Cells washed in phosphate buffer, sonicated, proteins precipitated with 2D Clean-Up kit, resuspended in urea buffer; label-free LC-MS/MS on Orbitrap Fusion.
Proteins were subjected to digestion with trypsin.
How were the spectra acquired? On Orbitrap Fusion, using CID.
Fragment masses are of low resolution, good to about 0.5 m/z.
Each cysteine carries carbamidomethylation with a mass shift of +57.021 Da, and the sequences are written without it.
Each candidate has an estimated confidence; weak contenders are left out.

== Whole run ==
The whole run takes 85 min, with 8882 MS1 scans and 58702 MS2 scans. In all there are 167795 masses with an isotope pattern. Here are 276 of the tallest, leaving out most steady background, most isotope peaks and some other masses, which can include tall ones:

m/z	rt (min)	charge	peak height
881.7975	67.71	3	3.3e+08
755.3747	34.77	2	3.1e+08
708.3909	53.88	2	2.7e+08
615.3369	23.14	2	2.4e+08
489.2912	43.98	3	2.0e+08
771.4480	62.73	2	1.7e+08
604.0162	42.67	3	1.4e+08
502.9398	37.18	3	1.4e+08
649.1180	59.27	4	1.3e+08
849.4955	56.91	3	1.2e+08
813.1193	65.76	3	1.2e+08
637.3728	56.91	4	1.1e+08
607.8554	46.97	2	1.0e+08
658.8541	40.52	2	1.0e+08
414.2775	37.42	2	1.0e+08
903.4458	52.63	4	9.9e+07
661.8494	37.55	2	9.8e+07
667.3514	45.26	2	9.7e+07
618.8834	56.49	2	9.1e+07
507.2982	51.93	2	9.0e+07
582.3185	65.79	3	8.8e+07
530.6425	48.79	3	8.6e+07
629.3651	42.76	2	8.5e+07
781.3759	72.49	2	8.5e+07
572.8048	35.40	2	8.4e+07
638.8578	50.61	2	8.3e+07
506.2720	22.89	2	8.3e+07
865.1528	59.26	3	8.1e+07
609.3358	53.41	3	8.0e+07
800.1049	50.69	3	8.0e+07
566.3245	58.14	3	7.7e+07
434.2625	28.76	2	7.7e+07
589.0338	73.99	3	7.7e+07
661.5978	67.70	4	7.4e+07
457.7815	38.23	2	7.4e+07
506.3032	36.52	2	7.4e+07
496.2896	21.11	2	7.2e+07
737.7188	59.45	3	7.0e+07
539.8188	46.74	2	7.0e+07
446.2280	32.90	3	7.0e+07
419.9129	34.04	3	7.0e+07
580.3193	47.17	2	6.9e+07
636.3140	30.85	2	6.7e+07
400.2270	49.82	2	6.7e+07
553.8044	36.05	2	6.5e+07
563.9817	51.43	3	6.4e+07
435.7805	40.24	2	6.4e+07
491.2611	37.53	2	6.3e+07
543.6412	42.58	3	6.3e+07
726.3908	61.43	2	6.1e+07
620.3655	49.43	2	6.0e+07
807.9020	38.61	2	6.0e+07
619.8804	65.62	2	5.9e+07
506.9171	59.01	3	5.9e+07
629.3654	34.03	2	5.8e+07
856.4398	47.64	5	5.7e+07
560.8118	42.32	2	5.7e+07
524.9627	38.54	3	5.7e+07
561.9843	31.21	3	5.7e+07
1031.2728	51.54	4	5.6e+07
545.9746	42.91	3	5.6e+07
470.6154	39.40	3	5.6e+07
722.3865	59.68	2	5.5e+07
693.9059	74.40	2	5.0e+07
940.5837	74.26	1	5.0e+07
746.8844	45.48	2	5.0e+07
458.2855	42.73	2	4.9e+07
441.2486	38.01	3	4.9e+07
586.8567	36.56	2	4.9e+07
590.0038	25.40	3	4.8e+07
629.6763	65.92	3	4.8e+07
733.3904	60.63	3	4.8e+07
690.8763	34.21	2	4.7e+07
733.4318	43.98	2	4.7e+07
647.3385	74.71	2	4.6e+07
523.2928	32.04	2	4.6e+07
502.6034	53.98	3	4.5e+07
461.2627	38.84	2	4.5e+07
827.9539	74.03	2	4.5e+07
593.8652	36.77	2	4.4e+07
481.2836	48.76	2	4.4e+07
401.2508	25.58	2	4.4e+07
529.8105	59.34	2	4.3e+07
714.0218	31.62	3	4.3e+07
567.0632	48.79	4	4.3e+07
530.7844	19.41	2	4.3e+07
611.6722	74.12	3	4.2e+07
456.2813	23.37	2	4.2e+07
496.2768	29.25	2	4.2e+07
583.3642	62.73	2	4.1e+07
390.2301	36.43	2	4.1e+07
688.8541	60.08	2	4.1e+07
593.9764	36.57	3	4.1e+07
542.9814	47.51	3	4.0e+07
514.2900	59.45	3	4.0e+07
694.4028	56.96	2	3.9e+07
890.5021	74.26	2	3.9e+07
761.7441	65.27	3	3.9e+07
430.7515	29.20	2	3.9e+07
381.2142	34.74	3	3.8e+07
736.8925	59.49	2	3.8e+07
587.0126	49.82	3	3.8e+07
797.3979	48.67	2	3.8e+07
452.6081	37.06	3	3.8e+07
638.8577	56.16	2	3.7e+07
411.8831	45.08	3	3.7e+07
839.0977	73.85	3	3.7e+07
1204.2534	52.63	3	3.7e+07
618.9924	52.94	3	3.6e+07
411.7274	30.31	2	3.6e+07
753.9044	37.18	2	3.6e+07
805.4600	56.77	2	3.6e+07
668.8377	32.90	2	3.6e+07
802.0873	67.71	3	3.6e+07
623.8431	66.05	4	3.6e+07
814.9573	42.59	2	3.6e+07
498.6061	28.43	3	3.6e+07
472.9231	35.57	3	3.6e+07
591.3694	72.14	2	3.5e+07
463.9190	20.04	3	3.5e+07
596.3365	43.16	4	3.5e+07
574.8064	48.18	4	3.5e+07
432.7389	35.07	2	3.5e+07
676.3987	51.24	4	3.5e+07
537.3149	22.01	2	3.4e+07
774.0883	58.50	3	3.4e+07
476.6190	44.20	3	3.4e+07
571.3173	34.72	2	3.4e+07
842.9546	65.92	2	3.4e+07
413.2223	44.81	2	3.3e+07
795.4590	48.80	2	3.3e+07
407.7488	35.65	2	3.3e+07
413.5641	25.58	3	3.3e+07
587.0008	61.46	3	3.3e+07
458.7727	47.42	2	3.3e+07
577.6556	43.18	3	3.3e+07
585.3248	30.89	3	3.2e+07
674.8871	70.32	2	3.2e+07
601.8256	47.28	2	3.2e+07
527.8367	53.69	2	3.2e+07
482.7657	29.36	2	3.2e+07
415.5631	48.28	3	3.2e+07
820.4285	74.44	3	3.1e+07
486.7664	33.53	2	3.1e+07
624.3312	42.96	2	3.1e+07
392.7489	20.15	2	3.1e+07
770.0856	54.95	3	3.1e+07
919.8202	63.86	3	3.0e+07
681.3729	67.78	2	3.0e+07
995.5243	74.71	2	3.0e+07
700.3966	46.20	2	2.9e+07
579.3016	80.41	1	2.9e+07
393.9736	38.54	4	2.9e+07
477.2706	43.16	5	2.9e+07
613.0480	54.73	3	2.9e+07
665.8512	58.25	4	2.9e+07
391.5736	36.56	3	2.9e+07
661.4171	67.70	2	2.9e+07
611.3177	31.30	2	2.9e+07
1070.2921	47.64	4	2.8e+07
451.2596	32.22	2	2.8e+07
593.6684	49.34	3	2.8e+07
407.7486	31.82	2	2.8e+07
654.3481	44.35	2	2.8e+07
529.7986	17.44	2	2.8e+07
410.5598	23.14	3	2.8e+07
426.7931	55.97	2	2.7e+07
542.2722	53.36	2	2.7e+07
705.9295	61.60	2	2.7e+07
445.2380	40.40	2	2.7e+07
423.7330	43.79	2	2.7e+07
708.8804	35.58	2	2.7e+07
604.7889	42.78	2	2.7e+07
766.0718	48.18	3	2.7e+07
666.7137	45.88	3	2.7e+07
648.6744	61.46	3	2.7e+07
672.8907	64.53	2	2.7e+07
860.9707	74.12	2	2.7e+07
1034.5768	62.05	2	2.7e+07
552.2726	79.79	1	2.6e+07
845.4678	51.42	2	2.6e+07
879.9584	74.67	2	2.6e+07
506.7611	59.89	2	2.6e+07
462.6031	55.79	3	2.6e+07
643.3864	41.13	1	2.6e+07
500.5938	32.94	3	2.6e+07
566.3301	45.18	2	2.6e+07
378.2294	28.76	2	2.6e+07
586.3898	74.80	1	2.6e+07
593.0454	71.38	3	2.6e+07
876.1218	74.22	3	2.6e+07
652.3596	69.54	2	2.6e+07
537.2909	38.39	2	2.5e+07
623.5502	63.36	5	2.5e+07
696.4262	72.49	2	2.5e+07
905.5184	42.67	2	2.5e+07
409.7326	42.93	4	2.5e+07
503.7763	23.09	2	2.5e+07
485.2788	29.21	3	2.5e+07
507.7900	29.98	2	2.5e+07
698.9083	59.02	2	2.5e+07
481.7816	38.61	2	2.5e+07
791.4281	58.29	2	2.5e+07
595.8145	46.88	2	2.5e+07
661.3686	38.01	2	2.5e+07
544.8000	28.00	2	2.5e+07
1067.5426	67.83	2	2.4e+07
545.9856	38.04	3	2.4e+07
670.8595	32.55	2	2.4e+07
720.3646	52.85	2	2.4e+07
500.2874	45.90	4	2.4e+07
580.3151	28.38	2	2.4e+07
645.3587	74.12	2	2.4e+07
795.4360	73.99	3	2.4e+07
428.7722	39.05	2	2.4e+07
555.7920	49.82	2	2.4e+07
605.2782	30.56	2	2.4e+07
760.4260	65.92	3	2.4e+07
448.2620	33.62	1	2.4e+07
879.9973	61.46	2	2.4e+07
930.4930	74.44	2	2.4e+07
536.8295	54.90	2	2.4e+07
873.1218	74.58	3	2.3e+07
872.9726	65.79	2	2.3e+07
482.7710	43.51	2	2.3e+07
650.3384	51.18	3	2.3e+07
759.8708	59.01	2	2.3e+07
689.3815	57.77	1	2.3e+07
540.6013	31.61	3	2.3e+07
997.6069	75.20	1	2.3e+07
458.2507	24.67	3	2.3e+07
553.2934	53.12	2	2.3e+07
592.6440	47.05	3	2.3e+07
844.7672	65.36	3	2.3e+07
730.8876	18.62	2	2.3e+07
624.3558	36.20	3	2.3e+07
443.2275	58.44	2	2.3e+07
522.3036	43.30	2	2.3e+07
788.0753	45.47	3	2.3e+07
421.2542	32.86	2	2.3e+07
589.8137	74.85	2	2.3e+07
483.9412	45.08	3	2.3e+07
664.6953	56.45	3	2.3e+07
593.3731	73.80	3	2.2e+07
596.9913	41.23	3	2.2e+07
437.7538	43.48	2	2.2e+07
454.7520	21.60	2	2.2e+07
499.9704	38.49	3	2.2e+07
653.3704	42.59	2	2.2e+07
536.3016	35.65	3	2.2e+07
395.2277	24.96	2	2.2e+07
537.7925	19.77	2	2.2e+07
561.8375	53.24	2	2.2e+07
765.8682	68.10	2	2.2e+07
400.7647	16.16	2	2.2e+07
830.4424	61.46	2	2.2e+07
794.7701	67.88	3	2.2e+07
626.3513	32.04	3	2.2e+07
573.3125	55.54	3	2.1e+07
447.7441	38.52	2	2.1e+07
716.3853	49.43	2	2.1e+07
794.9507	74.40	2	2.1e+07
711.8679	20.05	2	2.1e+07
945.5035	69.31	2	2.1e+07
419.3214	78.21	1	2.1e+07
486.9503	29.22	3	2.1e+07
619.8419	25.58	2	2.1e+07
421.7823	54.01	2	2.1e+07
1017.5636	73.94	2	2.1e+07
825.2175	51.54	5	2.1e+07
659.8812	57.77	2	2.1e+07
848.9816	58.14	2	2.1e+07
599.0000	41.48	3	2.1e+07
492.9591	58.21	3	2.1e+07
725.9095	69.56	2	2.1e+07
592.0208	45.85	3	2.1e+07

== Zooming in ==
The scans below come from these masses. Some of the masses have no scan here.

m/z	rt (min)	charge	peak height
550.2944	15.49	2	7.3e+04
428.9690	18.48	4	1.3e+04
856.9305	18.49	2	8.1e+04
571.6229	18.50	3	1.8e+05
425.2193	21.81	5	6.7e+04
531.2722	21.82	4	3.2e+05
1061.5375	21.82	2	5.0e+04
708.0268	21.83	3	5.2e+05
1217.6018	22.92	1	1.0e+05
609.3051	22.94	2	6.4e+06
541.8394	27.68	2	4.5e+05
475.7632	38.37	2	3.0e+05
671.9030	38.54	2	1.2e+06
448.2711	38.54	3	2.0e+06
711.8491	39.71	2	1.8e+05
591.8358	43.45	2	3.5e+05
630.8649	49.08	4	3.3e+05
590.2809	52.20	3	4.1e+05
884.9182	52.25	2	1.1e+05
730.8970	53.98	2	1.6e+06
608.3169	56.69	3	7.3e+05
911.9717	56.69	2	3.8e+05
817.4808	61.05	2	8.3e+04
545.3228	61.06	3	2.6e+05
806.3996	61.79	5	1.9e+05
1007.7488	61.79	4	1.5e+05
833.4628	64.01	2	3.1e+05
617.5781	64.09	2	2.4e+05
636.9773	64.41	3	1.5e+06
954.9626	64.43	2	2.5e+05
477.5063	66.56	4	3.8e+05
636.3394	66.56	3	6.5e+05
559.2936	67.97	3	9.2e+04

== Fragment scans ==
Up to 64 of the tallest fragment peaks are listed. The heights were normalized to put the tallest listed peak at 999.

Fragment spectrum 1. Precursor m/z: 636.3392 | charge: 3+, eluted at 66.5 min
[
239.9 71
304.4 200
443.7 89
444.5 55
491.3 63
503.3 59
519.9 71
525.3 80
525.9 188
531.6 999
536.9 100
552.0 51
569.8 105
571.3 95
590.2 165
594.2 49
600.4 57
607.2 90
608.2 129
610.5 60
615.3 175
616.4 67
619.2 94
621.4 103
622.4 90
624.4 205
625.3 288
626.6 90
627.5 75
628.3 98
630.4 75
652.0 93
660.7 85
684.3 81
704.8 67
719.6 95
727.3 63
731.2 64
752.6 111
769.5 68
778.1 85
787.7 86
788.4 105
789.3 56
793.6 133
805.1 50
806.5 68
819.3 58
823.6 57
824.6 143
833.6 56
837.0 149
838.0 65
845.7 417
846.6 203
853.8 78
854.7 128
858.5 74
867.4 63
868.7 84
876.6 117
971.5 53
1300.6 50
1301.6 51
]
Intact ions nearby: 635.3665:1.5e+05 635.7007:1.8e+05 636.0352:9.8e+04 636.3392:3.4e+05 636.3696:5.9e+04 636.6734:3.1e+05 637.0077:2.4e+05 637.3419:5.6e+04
Fragment assignments: 239.9 is y3(2+) | 607.2 is y4 | 525.3 is y8(2+) | 531.6 is y12(3+) | 853.8 is y13(2+) | 569.8 is y13(3+) | 971.5 is b8 | 1300.6 is b11 | 793.6 is b13(2+) | 806.5 is y6-NH3 | 304.4 is y4(2+) or y2-H2O | 590.2 is y9(2+) or y4-NH3 | 630.4 is precursor-H2O(3+) | 1301.6 is b11 M+1
Assignment: SLDAWRELLSEERFR, secure

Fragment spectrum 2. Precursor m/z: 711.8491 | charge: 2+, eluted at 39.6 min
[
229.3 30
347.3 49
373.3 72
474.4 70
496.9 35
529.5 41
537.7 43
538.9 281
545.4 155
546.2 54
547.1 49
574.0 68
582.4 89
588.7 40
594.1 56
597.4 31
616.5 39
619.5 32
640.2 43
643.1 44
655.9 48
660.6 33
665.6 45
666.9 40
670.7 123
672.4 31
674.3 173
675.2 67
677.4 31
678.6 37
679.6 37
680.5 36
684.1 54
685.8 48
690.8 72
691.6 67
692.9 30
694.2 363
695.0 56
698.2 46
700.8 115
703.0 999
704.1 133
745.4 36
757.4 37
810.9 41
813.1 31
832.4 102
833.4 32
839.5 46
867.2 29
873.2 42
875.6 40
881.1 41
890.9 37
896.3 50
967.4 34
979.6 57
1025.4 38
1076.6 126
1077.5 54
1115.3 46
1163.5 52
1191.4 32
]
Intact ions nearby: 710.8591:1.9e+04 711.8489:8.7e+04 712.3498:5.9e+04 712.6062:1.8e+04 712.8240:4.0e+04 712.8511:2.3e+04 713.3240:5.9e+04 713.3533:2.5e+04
Fragment assignments: 373.3 is y3 | 474.4 is y4 | 545.4 is y5 | 674.3 is y6 | 745.4 is y7 | 832.4 is y8 | 979.6 is y9 | 1076.6 is y10 | 538.9 is y10(2+) | 1163.5 is y11 | 582.4 is y11(2+) | 347.3 is b3 | 703.0 is precursor-H2O(2+) | 546.2 is y5 M+1 | 675.2 is y6 M+1 | 833.4 is y8 M+1 | 1077.5 is y10 M+1
Assignment: QMSPM(ox)SAEATVVR, secure

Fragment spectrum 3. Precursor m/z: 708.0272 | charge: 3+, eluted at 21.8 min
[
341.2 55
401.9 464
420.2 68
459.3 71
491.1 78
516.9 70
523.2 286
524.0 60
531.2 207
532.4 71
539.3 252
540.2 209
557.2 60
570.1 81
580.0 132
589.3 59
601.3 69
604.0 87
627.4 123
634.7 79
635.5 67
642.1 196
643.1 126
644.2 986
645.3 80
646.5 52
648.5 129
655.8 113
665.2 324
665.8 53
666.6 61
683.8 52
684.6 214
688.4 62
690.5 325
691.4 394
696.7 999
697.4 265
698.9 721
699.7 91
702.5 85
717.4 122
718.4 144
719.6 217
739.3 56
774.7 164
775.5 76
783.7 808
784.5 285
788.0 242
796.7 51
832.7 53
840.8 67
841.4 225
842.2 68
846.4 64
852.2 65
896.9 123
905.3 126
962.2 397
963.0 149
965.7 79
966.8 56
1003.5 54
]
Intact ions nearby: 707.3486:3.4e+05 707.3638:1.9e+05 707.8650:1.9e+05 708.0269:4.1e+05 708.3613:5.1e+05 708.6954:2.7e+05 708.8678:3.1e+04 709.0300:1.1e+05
Fragment assignments: 531.2 is y4 | 459.3 is y7(2+) | 580.0 is y9(2+) | 648.5 is y10(2+) | 683.8 is y11(2+) | 719.6 is y12(2+) | 783.7 is y13(2+) | 905.3 is y15(2+) | 962.2 is y16(2+) | 642.1 is y16(3+) | 557.2 is b5 | 401.9 is y6(2+) or y3 | 539.3 is b10(2+) or b5-H2O | 532.4 is y4 M+1
Assignment: QANQDQAAHLKDRDEQVR, secure

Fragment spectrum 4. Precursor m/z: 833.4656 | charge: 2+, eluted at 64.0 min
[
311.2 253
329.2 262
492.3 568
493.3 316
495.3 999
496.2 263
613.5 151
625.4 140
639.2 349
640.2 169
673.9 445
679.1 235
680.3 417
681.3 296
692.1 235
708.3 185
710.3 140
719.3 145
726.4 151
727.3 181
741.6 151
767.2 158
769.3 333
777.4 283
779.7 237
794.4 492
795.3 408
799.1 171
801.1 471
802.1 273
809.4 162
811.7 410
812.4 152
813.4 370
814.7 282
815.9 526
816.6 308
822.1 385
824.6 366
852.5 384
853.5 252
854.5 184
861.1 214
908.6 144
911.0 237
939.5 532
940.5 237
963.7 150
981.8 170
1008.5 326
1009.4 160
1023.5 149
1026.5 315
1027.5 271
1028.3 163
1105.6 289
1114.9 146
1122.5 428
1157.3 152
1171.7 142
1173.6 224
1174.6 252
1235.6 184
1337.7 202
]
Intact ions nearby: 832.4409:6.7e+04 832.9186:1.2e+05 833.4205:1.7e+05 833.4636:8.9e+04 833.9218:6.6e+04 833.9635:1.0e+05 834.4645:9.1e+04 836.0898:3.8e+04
Fragment assignments: 495.3 is y4 | 680.3 is y6 | 794.4 is y7 | 1008.5 is y9 | 1122.5 is y10 | 1235.6 is y11 | 692.1 is y12(2+) | 1171.7 is b11 | 1105.6 is y10-NH3 | 824.6 is precursor-H2O(2+) | 496.2 is y4 M+1 | 1009.4 is y9 M+1
Assignment: IVAFLNTLNGQYQGK, secure

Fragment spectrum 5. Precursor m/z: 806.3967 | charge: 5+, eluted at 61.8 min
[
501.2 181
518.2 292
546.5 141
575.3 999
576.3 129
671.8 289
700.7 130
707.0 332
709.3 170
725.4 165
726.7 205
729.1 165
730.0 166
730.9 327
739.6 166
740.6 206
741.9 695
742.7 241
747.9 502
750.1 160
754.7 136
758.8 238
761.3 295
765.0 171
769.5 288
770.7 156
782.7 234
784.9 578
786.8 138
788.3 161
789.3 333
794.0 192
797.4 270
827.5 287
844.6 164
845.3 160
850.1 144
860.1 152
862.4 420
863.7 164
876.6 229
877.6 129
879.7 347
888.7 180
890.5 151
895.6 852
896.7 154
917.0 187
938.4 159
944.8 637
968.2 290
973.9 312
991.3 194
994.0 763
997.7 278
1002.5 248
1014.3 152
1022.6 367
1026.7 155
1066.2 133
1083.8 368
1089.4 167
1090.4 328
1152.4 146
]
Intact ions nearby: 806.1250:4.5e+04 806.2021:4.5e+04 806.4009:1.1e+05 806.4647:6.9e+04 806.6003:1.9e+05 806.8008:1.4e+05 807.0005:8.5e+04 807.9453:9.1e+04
Fragment assignments: 518.2 is y4 | 575.3 is y5 | 761.3 is y6 | 862.4 is y7 | 1022.6 is y8 | 1026.7 is y18(2+) | 973.9 is y26(3+) or b27(3+) | 576.3 is y5 M+1
Assignment: LKPGMTRPEVEQ(deam)LLGKPTECSGAFGFSSCTWGDQQK, uncertain; or LKPGMTRPEVEQLLGKPTECSGAFGFSSCTWGDQQK selected as M+1, outside chance

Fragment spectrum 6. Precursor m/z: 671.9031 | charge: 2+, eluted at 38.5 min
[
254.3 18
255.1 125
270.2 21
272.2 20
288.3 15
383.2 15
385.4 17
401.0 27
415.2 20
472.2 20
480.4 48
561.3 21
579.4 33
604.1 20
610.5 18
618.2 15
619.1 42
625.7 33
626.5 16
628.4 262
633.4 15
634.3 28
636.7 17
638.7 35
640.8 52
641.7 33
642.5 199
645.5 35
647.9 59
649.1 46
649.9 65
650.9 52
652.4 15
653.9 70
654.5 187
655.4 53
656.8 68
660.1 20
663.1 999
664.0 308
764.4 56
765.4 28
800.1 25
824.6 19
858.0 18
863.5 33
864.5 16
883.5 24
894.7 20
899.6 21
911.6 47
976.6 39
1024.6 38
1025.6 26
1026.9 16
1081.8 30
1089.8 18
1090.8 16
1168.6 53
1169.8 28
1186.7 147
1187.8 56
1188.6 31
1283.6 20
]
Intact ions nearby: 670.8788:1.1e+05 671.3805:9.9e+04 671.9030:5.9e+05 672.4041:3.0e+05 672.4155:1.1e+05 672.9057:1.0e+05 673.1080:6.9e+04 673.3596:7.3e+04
Fragment assignments: 764.4 is y8 | 863.5 is y9 | 976.6 is y10 | 1186.7 is y12 | 480.4 is b4 | 579.4 is b5 | 911.6 is b9 | 1024.6 is b10 | 1081.8 is b11 | 663.1 is precursor-H2O(2+) | 765.4 is y8 M+1 | 864.5 is y9 M+1 | 1025.6 is b10 M+1 | 1187.8 is y12 M+1
Assignment: RPLLVSGTSLGSR, secure

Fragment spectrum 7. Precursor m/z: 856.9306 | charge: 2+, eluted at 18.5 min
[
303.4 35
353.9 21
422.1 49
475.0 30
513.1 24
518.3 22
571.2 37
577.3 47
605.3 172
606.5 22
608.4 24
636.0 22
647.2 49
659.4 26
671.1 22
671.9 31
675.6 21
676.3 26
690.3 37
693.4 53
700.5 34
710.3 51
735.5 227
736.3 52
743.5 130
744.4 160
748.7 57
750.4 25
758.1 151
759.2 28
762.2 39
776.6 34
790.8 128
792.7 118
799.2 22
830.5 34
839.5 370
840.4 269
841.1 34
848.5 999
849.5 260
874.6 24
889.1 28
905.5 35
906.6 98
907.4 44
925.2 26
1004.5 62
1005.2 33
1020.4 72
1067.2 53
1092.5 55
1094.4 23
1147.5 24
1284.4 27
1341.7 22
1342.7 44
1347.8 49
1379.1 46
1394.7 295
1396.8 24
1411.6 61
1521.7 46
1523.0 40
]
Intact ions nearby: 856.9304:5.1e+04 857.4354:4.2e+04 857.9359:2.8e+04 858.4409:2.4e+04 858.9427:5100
Fragment assignments: 518.3 is y5 | 690.3 is y7 | 1020.4 is y10 | 1341.7 is y13 | 735.5 is y14(2+) | 792.7 is y15(2+) | 693.4 is b6 | 1094.4 is b10 | 605.3 is b5-NH3 | 676.3 is b6-NH3 | 1521.7 is b15-NH3 | 606.5 is b5-NH3 M+1
Assignment: QDKHLADNTATSQGAR, secure

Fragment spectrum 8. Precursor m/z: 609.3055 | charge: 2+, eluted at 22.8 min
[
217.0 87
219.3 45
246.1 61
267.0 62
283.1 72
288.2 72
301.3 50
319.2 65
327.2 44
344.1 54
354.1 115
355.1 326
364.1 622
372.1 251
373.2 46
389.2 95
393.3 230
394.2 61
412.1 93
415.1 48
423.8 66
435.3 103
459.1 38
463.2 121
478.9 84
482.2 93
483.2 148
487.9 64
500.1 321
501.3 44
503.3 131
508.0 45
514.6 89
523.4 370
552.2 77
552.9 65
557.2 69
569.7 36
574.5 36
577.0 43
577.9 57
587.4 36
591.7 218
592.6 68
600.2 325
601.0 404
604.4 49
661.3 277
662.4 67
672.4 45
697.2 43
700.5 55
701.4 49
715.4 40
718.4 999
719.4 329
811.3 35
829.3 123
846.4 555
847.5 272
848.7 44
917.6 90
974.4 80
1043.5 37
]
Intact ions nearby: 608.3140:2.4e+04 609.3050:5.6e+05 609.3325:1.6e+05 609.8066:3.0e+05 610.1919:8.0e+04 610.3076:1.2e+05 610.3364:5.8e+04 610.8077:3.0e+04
Fragment assignments: 288.2 is y2 | 389.2 is y3 | 503.3 is y4 | 604.4 is y5 | 661.3 is y6 | 718.4 is y7 | 846.4 is y8 | 423.8 is y8(2+) | 917.6 is y9 | 974.4 is y10 | 523.4 is y11(2+) | 372.1 is b5 | 500.1 is b6 | 557.2 is b7 | 715.4 is b9 | 829.3 is b10 | 1043.5 is b12 | 587.4 is y5-NH3 | 700.5 is y7-H2O | 478.9 is y10-H2O(2+) | 283.1 is b4-H2O | 354.1 is b5-H2O | 482.2 is b6-H2O | 483.2 is b6-NH3 | 697.2 is b9-H2O | 811.3 is b10-H2O | 344.1 is a5 | 600.2 is precursor-H2O(2+) | 373.2 is b5 M+1 | 501.3 is b6 M+1 | 662.4 is y6 M+1 | 719.4 is y7 M+1 | 847.5 is y8 M+1
Assignment: GDAGAQGGTNTLR, secure

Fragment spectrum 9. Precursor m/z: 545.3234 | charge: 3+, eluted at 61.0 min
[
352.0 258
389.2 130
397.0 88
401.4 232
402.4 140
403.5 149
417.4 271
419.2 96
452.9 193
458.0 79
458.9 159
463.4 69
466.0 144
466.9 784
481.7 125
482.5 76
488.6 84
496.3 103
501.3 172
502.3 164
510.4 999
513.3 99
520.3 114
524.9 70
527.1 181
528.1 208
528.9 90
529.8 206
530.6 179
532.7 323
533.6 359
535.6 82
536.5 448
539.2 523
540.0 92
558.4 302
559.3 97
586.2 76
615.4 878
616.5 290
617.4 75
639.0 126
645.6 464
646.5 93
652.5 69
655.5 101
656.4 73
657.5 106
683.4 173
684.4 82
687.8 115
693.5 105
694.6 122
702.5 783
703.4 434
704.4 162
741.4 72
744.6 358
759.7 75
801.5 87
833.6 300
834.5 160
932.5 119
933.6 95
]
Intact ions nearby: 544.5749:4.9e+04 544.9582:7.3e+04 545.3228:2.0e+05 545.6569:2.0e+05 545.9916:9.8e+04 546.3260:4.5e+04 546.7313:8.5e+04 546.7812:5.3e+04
Fragment assignments: 402.4 is y4 | 558.4 is y6 | 615.4 is y7 | 702.5 is y8 | 352.0 is y8(2+) | 801.5 is y9 | 401.4 is y9(2+) | 466.0 is y10(2+) | 389.2 is b3 | 536.5 is b4 | 833.6 is b7 | 417.4 is b7(2+) | 932.5 is b8 | 466.9 is b8(2+) | 510.4 is b9(2+) | 652.5 is b13(2+) | 744.6 is b15(2+) | 458.0 is b8-H2O(2+) | 559.3 is y6 M+1 | 616.5 is y7 M+1 | 703.4 is y8 M+1 | 834.5 is b7 M+1
Assignment: FKLFPAEVSGGVAAIK, secure

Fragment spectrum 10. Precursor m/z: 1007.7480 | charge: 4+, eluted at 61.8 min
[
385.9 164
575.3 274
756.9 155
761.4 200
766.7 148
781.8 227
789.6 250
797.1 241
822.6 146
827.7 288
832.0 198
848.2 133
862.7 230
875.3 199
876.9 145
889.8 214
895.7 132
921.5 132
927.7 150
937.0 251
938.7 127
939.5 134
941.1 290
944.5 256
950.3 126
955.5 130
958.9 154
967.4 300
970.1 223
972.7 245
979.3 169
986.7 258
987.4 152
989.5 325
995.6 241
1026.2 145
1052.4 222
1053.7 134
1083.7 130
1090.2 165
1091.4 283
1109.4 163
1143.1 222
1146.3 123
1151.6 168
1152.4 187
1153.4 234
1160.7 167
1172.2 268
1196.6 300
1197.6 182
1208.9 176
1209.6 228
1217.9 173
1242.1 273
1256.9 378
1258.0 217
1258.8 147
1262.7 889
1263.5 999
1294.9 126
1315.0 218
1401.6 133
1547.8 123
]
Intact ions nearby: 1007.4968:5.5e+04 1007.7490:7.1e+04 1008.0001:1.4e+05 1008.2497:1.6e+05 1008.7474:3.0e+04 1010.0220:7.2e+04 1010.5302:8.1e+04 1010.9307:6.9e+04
Fragment assignments: 575.3 is y5 | 761.4 is y6 | 862.7 is y7 | 1109.4 is y9 | 1196.6 is y10 | 1547.8 is y13 | 1262.7 is y34(3+) | 797.1 is b14(2+) | 827.7 is b23(3+) | 895.7 is b25(3+) | 1256.9 is y34-H2O(3+) | 1197.6 is y10 M+1
Assignment: LKPGMTRPEVEQLLGKPTECSGAFGFSSCTWGDQQK selected as M+1, probable

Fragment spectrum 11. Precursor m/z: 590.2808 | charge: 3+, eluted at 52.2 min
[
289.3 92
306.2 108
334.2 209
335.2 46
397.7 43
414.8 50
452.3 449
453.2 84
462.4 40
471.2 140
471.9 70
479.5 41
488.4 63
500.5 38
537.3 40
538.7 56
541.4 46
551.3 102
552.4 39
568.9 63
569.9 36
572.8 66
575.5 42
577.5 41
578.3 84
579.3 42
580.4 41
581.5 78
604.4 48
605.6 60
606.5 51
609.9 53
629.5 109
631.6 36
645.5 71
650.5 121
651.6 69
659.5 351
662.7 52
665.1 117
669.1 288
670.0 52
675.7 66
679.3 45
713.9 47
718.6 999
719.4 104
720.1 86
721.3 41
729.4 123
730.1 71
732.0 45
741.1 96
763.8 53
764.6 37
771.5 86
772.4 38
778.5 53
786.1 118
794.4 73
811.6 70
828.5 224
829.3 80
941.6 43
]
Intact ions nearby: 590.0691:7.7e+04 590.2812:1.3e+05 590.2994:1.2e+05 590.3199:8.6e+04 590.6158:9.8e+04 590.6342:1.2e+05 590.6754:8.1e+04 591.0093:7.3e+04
Fragment assignments: 289.3 is y3 | 452.3 is y4 | 551.3 is y5 | 794.4 is y7 | 941.6 is y8 | 471.2 is y8(2+) | 729.4 is b7 | 828.5 is b8 | 414.8 is b8(2+) | 488.4 is b9(2+) | 609.9 is b11(2+) | 659.5 is b12(2+) | 741.1 is b13(2+) | 650.5 is b12-H2O(2+) | 453.2 is y4 M+1 | 552.4 is y5 M+1 | 829.3 is b8 M+1
Assignment: THFNDGGVFDQVYGGR, secure

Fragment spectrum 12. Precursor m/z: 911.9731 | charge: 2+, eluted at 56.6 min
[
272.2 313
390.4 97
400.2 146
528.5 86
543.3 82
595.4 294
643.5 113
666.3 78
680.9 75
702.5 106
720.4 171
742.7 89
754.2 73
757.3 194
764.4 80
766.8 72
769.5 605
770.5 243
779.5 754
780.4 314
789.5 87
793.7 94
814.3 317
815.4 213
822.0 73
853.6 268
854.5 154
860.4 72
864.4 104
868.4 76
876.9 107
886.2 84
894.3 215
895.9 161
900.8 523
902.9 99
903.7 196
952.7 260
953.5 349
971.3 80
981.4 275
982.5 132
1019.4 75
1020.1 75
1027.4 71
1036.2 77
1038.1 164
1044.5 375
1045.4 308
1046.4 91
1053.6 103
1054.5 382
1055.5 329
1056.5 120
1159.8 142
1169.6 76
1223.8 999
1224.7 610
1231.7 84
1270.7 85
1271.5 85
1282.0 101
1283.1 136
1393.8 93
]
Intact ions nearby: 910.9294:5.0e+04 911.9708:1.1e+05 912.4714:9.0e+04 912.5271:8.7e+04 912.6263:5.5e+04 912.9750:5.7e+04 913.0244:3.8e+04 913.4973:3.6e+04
Fragment assignments: 666.3 is y6 | 779.5 is y7 | 1054.5 is y9 | 1169.6 is y10 | 876.9 is y15(2+) | 769.5 is b7 | 1044.5 is b9 | 1270.7 is b11 | 1027.4 is b9-NH3 | 902.9 is precursor-H2O(2+) | 770.5 is b7 M+1 | 780.4 is y7 M+1 | 1045.4 is b9 M+1 | 1271.5 is b11 M+1
Assignment: AIAERLDCDLLYSAGR, secure

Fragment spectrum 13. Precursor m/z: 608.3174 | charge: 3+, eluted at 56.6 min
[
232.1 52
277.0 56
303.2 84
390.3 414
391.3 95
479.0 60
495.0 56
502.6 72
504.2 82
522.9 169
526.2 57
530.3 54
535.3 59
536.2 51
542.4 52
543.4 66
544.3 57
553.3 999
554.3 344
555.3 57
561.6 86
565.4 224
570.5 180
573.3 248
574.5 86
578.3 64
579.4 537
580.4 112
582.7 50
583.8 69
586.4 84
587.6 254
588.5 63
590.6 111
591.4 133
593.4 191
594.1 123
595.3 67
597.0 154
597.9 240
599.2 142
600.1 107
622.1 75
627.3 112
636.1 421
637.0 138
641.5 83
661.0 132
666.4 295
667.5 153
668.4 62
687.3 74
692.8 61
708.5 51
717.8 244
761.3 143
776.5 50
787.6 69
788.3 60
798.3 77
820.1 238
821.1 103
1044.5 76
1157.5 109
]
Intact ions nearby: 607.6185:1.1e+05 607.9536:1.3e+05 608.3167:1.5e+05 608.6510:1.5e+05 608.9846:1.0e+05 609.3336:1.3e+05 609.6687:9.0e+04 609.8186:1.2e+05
Fragment assignments: 232.1 is y2 | 303.2 is y3 | 390.3 is y4 | 553.3 is y5 | 666.4 is y6 | 820.1 is y14(2+) | 1044.5 is b9 | 522.9 is b9(2+) | 1157.5 is b10 | 579.4 is b10(2+) | 636.1 is b11(2+) | 717.8 is b12(2+) | 535.3 is y5-H2O | 570.5 is b10-H2O(2+) | 708.5 is b12-H2O(2+) | 787.6 is b14-H2O(2+) | 391.3 is y4 M+1 | 554.3 is y5 M+1 | 667.5 is y6 M+1
Assignment: AIAERLDCDLLYSAGR, secure

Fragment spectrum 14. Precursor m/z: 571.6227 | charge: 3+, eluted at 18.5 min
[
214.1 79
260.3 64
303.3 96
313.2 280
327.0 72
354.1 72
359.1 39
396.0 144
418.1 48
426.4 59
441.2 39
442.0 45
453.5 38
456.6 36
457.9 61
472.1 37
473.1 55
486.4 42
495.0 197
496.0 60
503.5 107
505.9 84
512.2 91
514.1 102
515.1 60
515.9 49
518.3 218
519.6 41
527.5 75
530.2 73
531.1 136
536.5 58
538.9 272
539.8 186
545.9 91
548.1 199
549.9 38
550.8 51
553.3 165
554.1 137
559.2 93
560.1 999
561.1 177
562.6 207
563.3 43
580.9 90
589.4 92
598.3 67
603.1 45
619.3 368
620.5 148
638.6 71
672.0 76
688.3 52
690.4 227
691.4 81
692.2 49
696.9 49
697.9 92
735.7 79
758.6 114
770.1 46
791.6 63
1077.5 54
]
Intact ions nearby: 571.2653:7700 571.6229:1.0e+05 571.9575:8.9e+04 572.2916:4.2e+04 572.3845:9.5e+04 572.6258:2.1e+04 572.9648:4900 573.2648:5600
Fragment assignments: 303.3 is y3 | 518.3 is y5 | 619.3 is y6 | 690.4 is y7 | 603.1 is y12(2+) | 512.2 is b9(2+) | 548.1 is b10(2+) | 598.3 is b11(2+) | 770.1 is b15(2+) | 354.1 is b3-H2O | 503.5 is b9-H2O(2+) | 538.9 is b10-H2O(2+) | 589.4 is b11-H2O(2+) | 620.5 is y6 M+1 | 691.4 is y7 M+1
Assignment: QDKHLADNTATSQGAR, secure

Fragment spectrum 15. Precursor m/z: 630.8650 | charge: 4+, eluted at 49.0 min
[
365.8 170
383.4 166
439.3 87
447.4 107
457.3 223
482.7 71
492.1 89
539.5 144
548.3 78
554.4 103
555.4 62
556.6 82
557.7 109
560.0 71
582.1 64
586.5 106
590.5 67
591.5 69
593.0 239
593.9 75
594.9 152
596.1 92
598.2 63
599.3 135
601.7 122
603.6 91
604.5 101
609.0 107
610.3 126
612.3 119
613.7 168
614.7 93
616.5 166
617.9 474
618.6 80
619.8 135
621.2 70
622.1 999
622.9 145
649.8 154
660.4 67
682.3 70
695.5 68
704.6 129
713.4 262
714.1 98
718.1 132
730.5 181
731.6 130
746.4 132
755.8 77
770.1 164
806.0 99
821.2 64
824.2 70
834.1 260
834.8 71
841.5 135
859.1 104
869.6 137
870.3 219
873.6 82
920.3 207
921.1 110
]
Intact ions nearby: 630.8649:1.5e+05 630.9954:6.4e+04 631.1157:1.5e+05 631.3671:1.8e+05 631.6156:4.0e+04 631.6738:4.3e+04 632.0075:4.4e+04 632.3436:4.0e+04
Fragment assignments: 730.5 is y7 | 593.0 is y12(2+) | 770.1 is y15(2+) | 869.6 is y18(2+) | 920.3 is y19(2+) | 457.3 is b4 | 682.3 is b6 | 612.3 is b12(2+) | 695.5 is b14-H2O(2+) | 713.4 is y14(2+) or y7-NH3
Assignment: EGRNPQTGAALQIAAAKLPGFKPGK, favoured; or EGRNPQTGAAIQIAAAKLPGFKPGK, outside chance

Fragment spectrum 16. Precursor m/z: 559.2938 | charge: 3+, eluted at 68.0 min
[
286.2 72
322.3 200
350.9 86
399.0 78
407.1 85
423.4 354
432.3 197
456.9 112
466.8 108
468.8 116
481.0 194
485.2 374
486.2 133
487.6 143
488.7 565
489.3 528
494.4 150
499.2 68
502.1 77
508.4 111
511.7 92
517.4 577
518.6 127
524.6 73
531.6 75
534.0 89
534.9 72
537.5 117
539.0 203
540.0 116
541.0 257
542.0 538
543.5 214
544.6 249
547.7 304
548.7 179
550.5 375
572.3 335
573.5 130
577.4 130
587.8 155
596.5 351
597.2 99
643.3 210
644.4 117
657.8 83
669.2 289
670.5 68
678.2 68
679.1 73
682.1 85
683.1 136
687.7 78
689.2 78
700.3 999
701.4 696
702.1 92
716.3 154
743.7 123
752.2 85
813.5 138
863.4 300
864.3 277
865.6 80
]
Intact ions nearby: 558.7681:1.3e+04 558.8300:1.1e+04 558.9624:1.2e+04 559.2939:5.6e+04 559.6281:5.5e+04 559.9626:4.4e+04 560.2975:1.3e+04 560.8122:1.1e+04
Fragment assignments: 485.2 is y3 | 572.3 is y4 | 643.3 is y5 | 700.3 is y6 | 813.5 is y7 | 407.1 is y7(2+) | 481.0 is y8(2+) | 531.6 is y9(2+) | 716.3 is b6 | 863.4 is b7 | 432.3 is b7(2+) | 488.7 is b8(2+) | 517.4 is b9(2+) | 596.5 is b11(2+) | 423.4 is b7-H2O(2+) | 508.4 is b9-H2O(2+) | 322.3 is y2 or y5(2+) | 486.2 is y3 M+1 | 573.5 is y4 M+1 | 644.4 is y5 M+1
Assignment: RDEITTFLGASYFR, secure

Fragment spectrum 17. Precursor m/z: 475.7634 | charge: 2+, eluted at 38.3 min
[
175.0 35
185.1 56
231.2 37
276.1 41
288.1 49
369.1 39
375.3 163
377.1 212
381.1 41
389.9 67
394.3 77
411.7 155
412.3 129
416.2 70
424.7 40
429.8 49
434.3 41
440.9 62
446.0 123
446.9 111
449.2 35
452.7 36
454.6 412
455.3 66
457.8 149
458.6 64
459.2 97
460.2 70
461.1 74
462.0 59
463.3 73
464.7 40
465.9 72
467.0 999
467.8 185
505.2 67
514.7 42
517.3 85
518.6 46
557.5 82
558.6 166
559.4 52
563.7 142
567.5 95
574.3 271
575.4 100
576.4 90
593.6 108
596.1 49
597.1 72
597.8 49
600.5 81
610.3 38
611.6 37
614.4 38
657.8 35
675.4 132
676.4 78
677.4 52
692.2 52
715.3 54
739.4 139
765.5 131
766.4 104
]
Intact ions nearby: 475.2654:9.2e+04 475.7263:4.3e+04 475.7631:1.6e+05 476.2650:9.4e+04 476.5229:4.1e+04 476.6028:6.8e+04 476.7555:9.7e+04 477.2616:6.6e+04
Fragment assignments: 288.1 is y2 | 375.3 is y3 | 517.3 is y5 | 574.3 is y6 | 675.4 is y7 | 411.7 is y8(2+) | 276.1 is b3 | 377.1 is b4 | 434.3 is b5 | 505.2 is b6 | 416.2 is b5-H2O | 467.0 is precursor-H2O(2+) | 575.4 is y6 M+1
Assignment: GAFTGAASLR, secure

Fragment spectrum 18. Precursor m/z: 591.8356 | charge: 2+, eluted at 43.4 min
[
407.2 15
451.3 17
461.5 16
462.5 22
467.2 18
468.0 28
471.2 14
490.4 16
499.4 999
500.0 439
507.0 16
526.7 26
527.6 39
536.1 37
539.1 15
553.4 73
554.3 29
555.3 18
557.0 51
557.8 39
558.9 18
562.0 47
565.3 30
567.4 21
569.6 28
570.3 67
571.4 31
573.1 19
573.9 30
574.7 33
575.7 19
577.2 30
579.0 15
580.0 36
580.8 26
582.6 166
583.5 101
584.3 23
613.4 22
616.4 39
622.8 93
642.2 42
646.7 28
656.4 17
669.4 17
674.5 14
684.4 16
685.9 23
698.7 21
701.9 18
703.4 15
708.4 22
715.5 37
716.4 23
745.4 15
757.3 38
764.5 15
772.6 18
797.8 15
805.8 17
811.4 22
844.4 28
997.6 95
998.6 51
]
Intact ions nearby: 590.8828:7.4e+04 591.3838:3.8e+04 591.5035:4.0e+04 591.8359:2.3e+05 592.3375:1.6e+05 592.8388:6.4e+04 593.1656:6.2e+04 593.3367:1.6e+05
Fragment assignments: 616.4 is y5 | 715.5 is y6 | 997.6 is y9 | 499.4 is y9(2+) | 567.4 is b6 | 582.6 is precursor-H2O(2+) | 716.4 is y6 M+1 | 998.6 is y9 M+1
Assignment: ANPGQVNELLK, probable

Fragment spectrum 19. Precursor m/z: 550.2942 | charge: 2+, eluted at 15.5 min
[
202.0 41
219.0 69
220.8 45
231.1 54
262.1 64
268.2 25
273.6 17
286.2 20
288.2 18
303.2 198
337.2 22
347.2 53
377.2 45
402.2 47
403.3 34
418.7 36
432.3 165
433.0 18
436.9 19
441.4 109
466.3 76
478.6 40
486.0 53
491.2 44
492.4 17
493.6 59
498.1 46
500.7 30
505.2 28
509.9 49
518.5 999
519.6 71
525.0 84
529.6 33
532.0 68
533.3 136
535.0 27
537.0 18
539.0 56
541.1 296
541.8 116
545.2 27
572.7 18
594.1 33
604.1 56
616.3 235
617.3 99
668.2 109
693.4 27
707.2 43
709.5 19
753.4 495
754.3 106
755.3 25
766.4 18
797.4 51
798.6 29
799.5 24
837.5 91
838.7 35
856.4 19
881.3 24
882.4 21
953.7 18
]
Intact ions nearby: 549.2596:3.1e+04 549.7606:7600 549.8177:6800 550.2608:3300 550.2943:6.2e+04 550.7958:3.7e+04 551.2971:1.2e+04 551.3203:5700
Fragment assignments: 303.2 is y3 | 432.3 is y4 | 545.2 is y5 | 616.3 is y6 | 753.4 is y7 | 441.4 is y8(2+) | 219.0 is b2 | 347.2 is b3 | 668.2 is b6 | 797.4 is b7 | 286.2 is y3-NH3 | 466.3 is b4-H2O | 541.1 is precursor-H2O(2+) | 617.3 is y6 M+1 | 754.3 is y7 M+1
Assignment: AM(ox)KHAIEAGR, probable

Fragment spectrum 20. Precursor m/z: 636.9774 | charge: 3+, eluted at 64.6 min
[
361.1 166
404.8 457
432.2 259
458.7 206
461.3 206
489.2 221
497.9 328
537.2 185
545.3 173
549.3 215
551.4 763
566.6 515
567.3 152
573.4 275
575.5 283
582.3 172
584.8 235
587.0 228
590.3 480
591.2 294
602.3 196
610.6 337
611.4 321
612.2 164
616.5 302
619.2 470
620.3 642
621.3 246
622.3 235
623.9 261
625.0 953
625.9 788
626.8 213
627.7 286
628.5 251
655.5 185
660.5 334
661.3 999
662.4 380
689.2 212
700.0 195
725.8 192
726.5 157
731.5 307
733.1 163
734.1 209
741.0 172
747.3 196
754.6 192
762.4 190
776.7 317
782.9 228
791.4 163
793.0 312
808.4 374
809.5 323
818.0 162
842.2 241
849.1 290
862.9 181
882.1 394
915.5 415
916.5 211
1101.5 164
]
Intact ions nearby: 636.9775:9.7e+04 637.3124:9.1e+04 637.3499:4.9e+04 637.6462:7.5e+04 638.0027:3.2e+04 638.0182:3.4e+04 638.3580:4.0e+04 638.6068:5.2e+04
Fragment assignments: 461.3 is y4 | 590.3 is y5 | 661.3 is y6 | 808.4 is y7 | 404.8 is y7(2+) | 497.9 is y8(2+) | 915.5 is b8 | 458.7 is b8(2+) | 1101.5 is b9 | 551.4 is b9(2+) | 625.0 is b10(2+) | 660.5 is b11(2+) | 818.0 is b14(2+) | 791.4 is y7-NH3 | 662.4 is y6 M+1 | 916.5 is b8 M+1
Assignment: FVHPDTFAWFAEEGQK, probable

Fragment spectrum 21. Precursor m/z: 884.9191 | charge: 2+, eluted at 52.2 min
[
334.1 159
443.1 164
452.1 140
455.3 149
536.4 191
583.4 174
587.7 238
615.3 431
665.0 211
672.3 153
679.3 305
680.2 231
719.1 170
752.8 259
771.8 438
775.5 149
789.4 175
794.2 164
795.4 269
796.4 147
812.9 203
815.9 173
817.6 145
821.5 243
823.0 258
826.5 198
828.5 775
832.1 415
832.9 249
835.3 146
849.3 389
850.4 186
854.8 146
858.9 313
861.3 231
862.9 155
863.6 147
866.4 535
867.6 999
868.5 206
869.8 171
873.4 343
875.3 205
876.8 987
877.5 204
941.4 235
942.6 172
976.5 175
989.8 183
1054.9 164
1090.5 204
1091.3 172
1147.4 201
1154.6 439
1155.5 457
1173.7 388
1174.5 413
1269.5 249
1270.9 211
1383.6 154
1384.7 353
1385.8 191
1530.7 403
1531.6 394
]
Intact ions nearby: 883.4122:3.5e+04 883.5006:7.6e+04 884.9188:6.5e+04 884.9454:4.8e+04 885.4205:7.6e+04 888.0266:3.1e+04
Fragment assignments: 679.3 is y6 | 941.4 is y8 | 1154.6 is y11 | 1269.5 is y12 | 1383.6 is y13 | 1530.7 is y14 | 615.3 is b5 | 672.3 is b6 | 1090.5 is b10 | 876.8 is precursor-NH3(2+) | 1091.3 is b10 M+1 | 1531.6 is y14 M+1
Assignment: THFNDGGVFDQVYGGR, secure

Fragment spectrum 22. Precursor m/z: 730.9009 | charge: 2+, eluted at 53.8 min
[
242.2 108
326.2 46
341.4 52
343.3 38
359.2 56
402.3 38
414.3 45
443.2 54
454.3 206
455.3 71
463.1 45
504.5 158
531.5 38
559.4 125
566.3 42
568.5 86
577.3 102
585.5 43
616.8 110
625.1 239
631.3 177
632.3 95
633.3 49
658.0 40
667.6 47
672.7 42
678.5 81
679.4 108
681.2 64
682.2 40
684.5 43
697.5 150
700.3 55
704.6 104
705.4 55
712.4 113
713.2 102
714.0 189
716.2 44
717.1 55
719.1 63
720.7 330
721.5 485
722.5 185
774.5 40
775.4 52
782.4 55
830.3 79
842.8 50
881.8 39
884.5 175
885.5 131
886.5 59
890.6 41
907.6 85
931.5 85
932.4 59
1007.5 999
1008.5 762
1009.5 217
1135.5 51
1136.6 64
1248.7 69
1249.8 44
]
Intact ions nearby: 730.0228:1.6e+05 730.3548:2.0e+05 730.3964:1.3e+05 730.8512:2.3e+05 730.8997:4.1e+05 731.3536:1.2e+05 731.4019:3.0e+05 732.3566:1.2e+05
Fragment assignments: 566.3 is y4 | 681.2 is y5 | 782.4 is y6 | 1007.5 is y8 | 504.5 is y8(2+) | 1135.5 is y9 | 568.5 is y9(2+) | 1248.7 is y10 | 625.1 is y10(2+) | 326.2 is b3 | 454.3 is b4 | 679.4 is b6 | 559.4 is y9-H2O(2+) | 721.5 is precursor-H2O(2+) | 455.3 is b4 M+1 | 1008.5 is y8 M+1 | 1249.8 is y10 M+1
Assignment: IVLQPQTDDLYR, secure

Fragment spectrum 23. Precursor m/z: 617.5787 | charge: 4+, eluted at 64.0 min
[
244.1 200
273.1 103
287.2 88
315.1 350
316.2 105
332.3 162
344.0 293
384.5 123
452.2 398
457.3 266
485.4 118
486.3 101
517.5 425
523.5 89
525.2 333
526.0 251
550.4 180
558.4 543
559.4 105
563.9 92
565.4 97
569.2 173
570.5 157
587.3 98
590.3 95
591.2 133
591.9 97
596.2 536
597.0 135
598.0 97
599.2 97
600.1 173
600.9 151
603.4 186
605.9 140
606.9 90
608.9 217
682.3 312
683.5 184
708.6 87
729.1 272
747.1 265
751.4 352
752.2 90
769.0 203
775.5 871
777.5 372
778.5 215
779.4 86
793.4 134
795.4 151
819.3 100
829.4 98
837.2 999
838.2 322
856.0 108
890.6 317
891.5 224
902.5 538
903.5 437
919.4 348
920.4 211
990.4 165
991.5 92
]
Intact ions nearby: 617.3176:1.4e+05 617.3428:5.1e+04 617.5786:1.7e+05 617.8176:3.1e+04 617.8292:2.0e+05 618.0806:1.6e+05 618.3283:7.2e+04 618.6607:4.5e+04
Fragment assignments: 729.1 is y12(2+) | 793.4 is y13(2+) | 837.2 is y14(2+) | 596.2 is y15(3+) | 682.3 is b6 | 795.4 is b7 | 563.9 is b10(2+) | 558.4 is y14(3+) or y9(2+) | 569.2 is b5 or y4
Assignment: SHQSELISEDILAYLAQHERK, favoured

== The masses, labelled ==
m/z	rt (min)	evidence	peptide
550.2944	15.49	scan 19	AM(ox)KHAIEAGR
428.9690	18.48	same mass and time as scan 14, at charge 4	QDKHLADNTATSQGAR
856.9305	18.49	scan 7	QDKHLADNTATSQGAR
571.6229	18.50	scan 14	QDKHLADNTATSQGAR
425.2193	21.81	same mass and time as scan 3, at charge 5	QANQDQAAHLKDRDEQVR
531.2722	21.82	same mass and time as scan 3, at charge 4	QANQDQAAHLKDRDEQVR
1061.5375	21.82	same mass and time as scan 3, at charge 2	QANQDQAAHLKDRDEQVR
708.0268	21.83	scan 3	QANQDQAAHLKDRDEQVR
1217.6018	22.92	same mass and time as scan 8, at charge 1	GDAGAQGGTNTLR
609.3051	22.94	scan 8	GDAGAQGGTNTLR
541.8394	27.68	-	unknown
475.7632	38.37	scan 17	GAFTGAASLR
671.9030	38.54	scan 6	RPLLVSGTSLGSR
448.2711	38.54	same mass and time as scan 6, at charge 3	RPLLVSGTSLGSR
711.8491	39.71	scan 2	QMSPM(ox)SAEATVVR
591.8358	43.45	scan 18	ANPGQVNELLK
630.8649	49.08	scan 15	EGRNPQTGAALQIAAAKLPGFKPGK (I or L uncertain)
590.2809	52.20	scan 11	THFNDGGVFDQVYGGR
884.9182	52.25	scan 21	THFNDGGVFDQVYGGR
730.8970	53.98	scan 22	IVLQPQTDDLYR
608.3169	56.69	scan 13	AIAERLDCDLLYSAGR
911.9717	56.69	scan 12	AIAERLDCDLLYSAGR
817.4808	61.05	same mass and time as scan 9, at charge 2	FKLFPAEVSGGVAAIK
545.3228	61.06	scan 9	FKLFPAEVSGGVAAIK
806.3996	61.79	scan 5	LKPGMTRPEVEQ(deam)LLGKPTECSGAFGFSSCTWGDQQK (uncertain)
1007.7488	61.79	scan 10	LKPGMTRPEVEQLLGKPTECSGAFGFSSCTWGDQQK selected as M+1
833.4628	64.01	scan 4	IVAFLNTLNGQYQGK
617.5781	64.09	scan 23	SHQSELISEDILAYLAQHERK (uncertain)
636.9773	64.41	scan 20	FVHPDTFAWFAEEGQK
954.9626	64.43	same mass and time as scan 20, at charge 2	FVHPDTFAWFAEEGQK
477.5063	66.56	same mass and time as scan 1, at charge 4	SLDAWRELLSEERFR
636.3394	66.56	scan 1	SLDAWRELLSEERFR
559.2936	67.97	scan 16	RDEITTFLGASYFR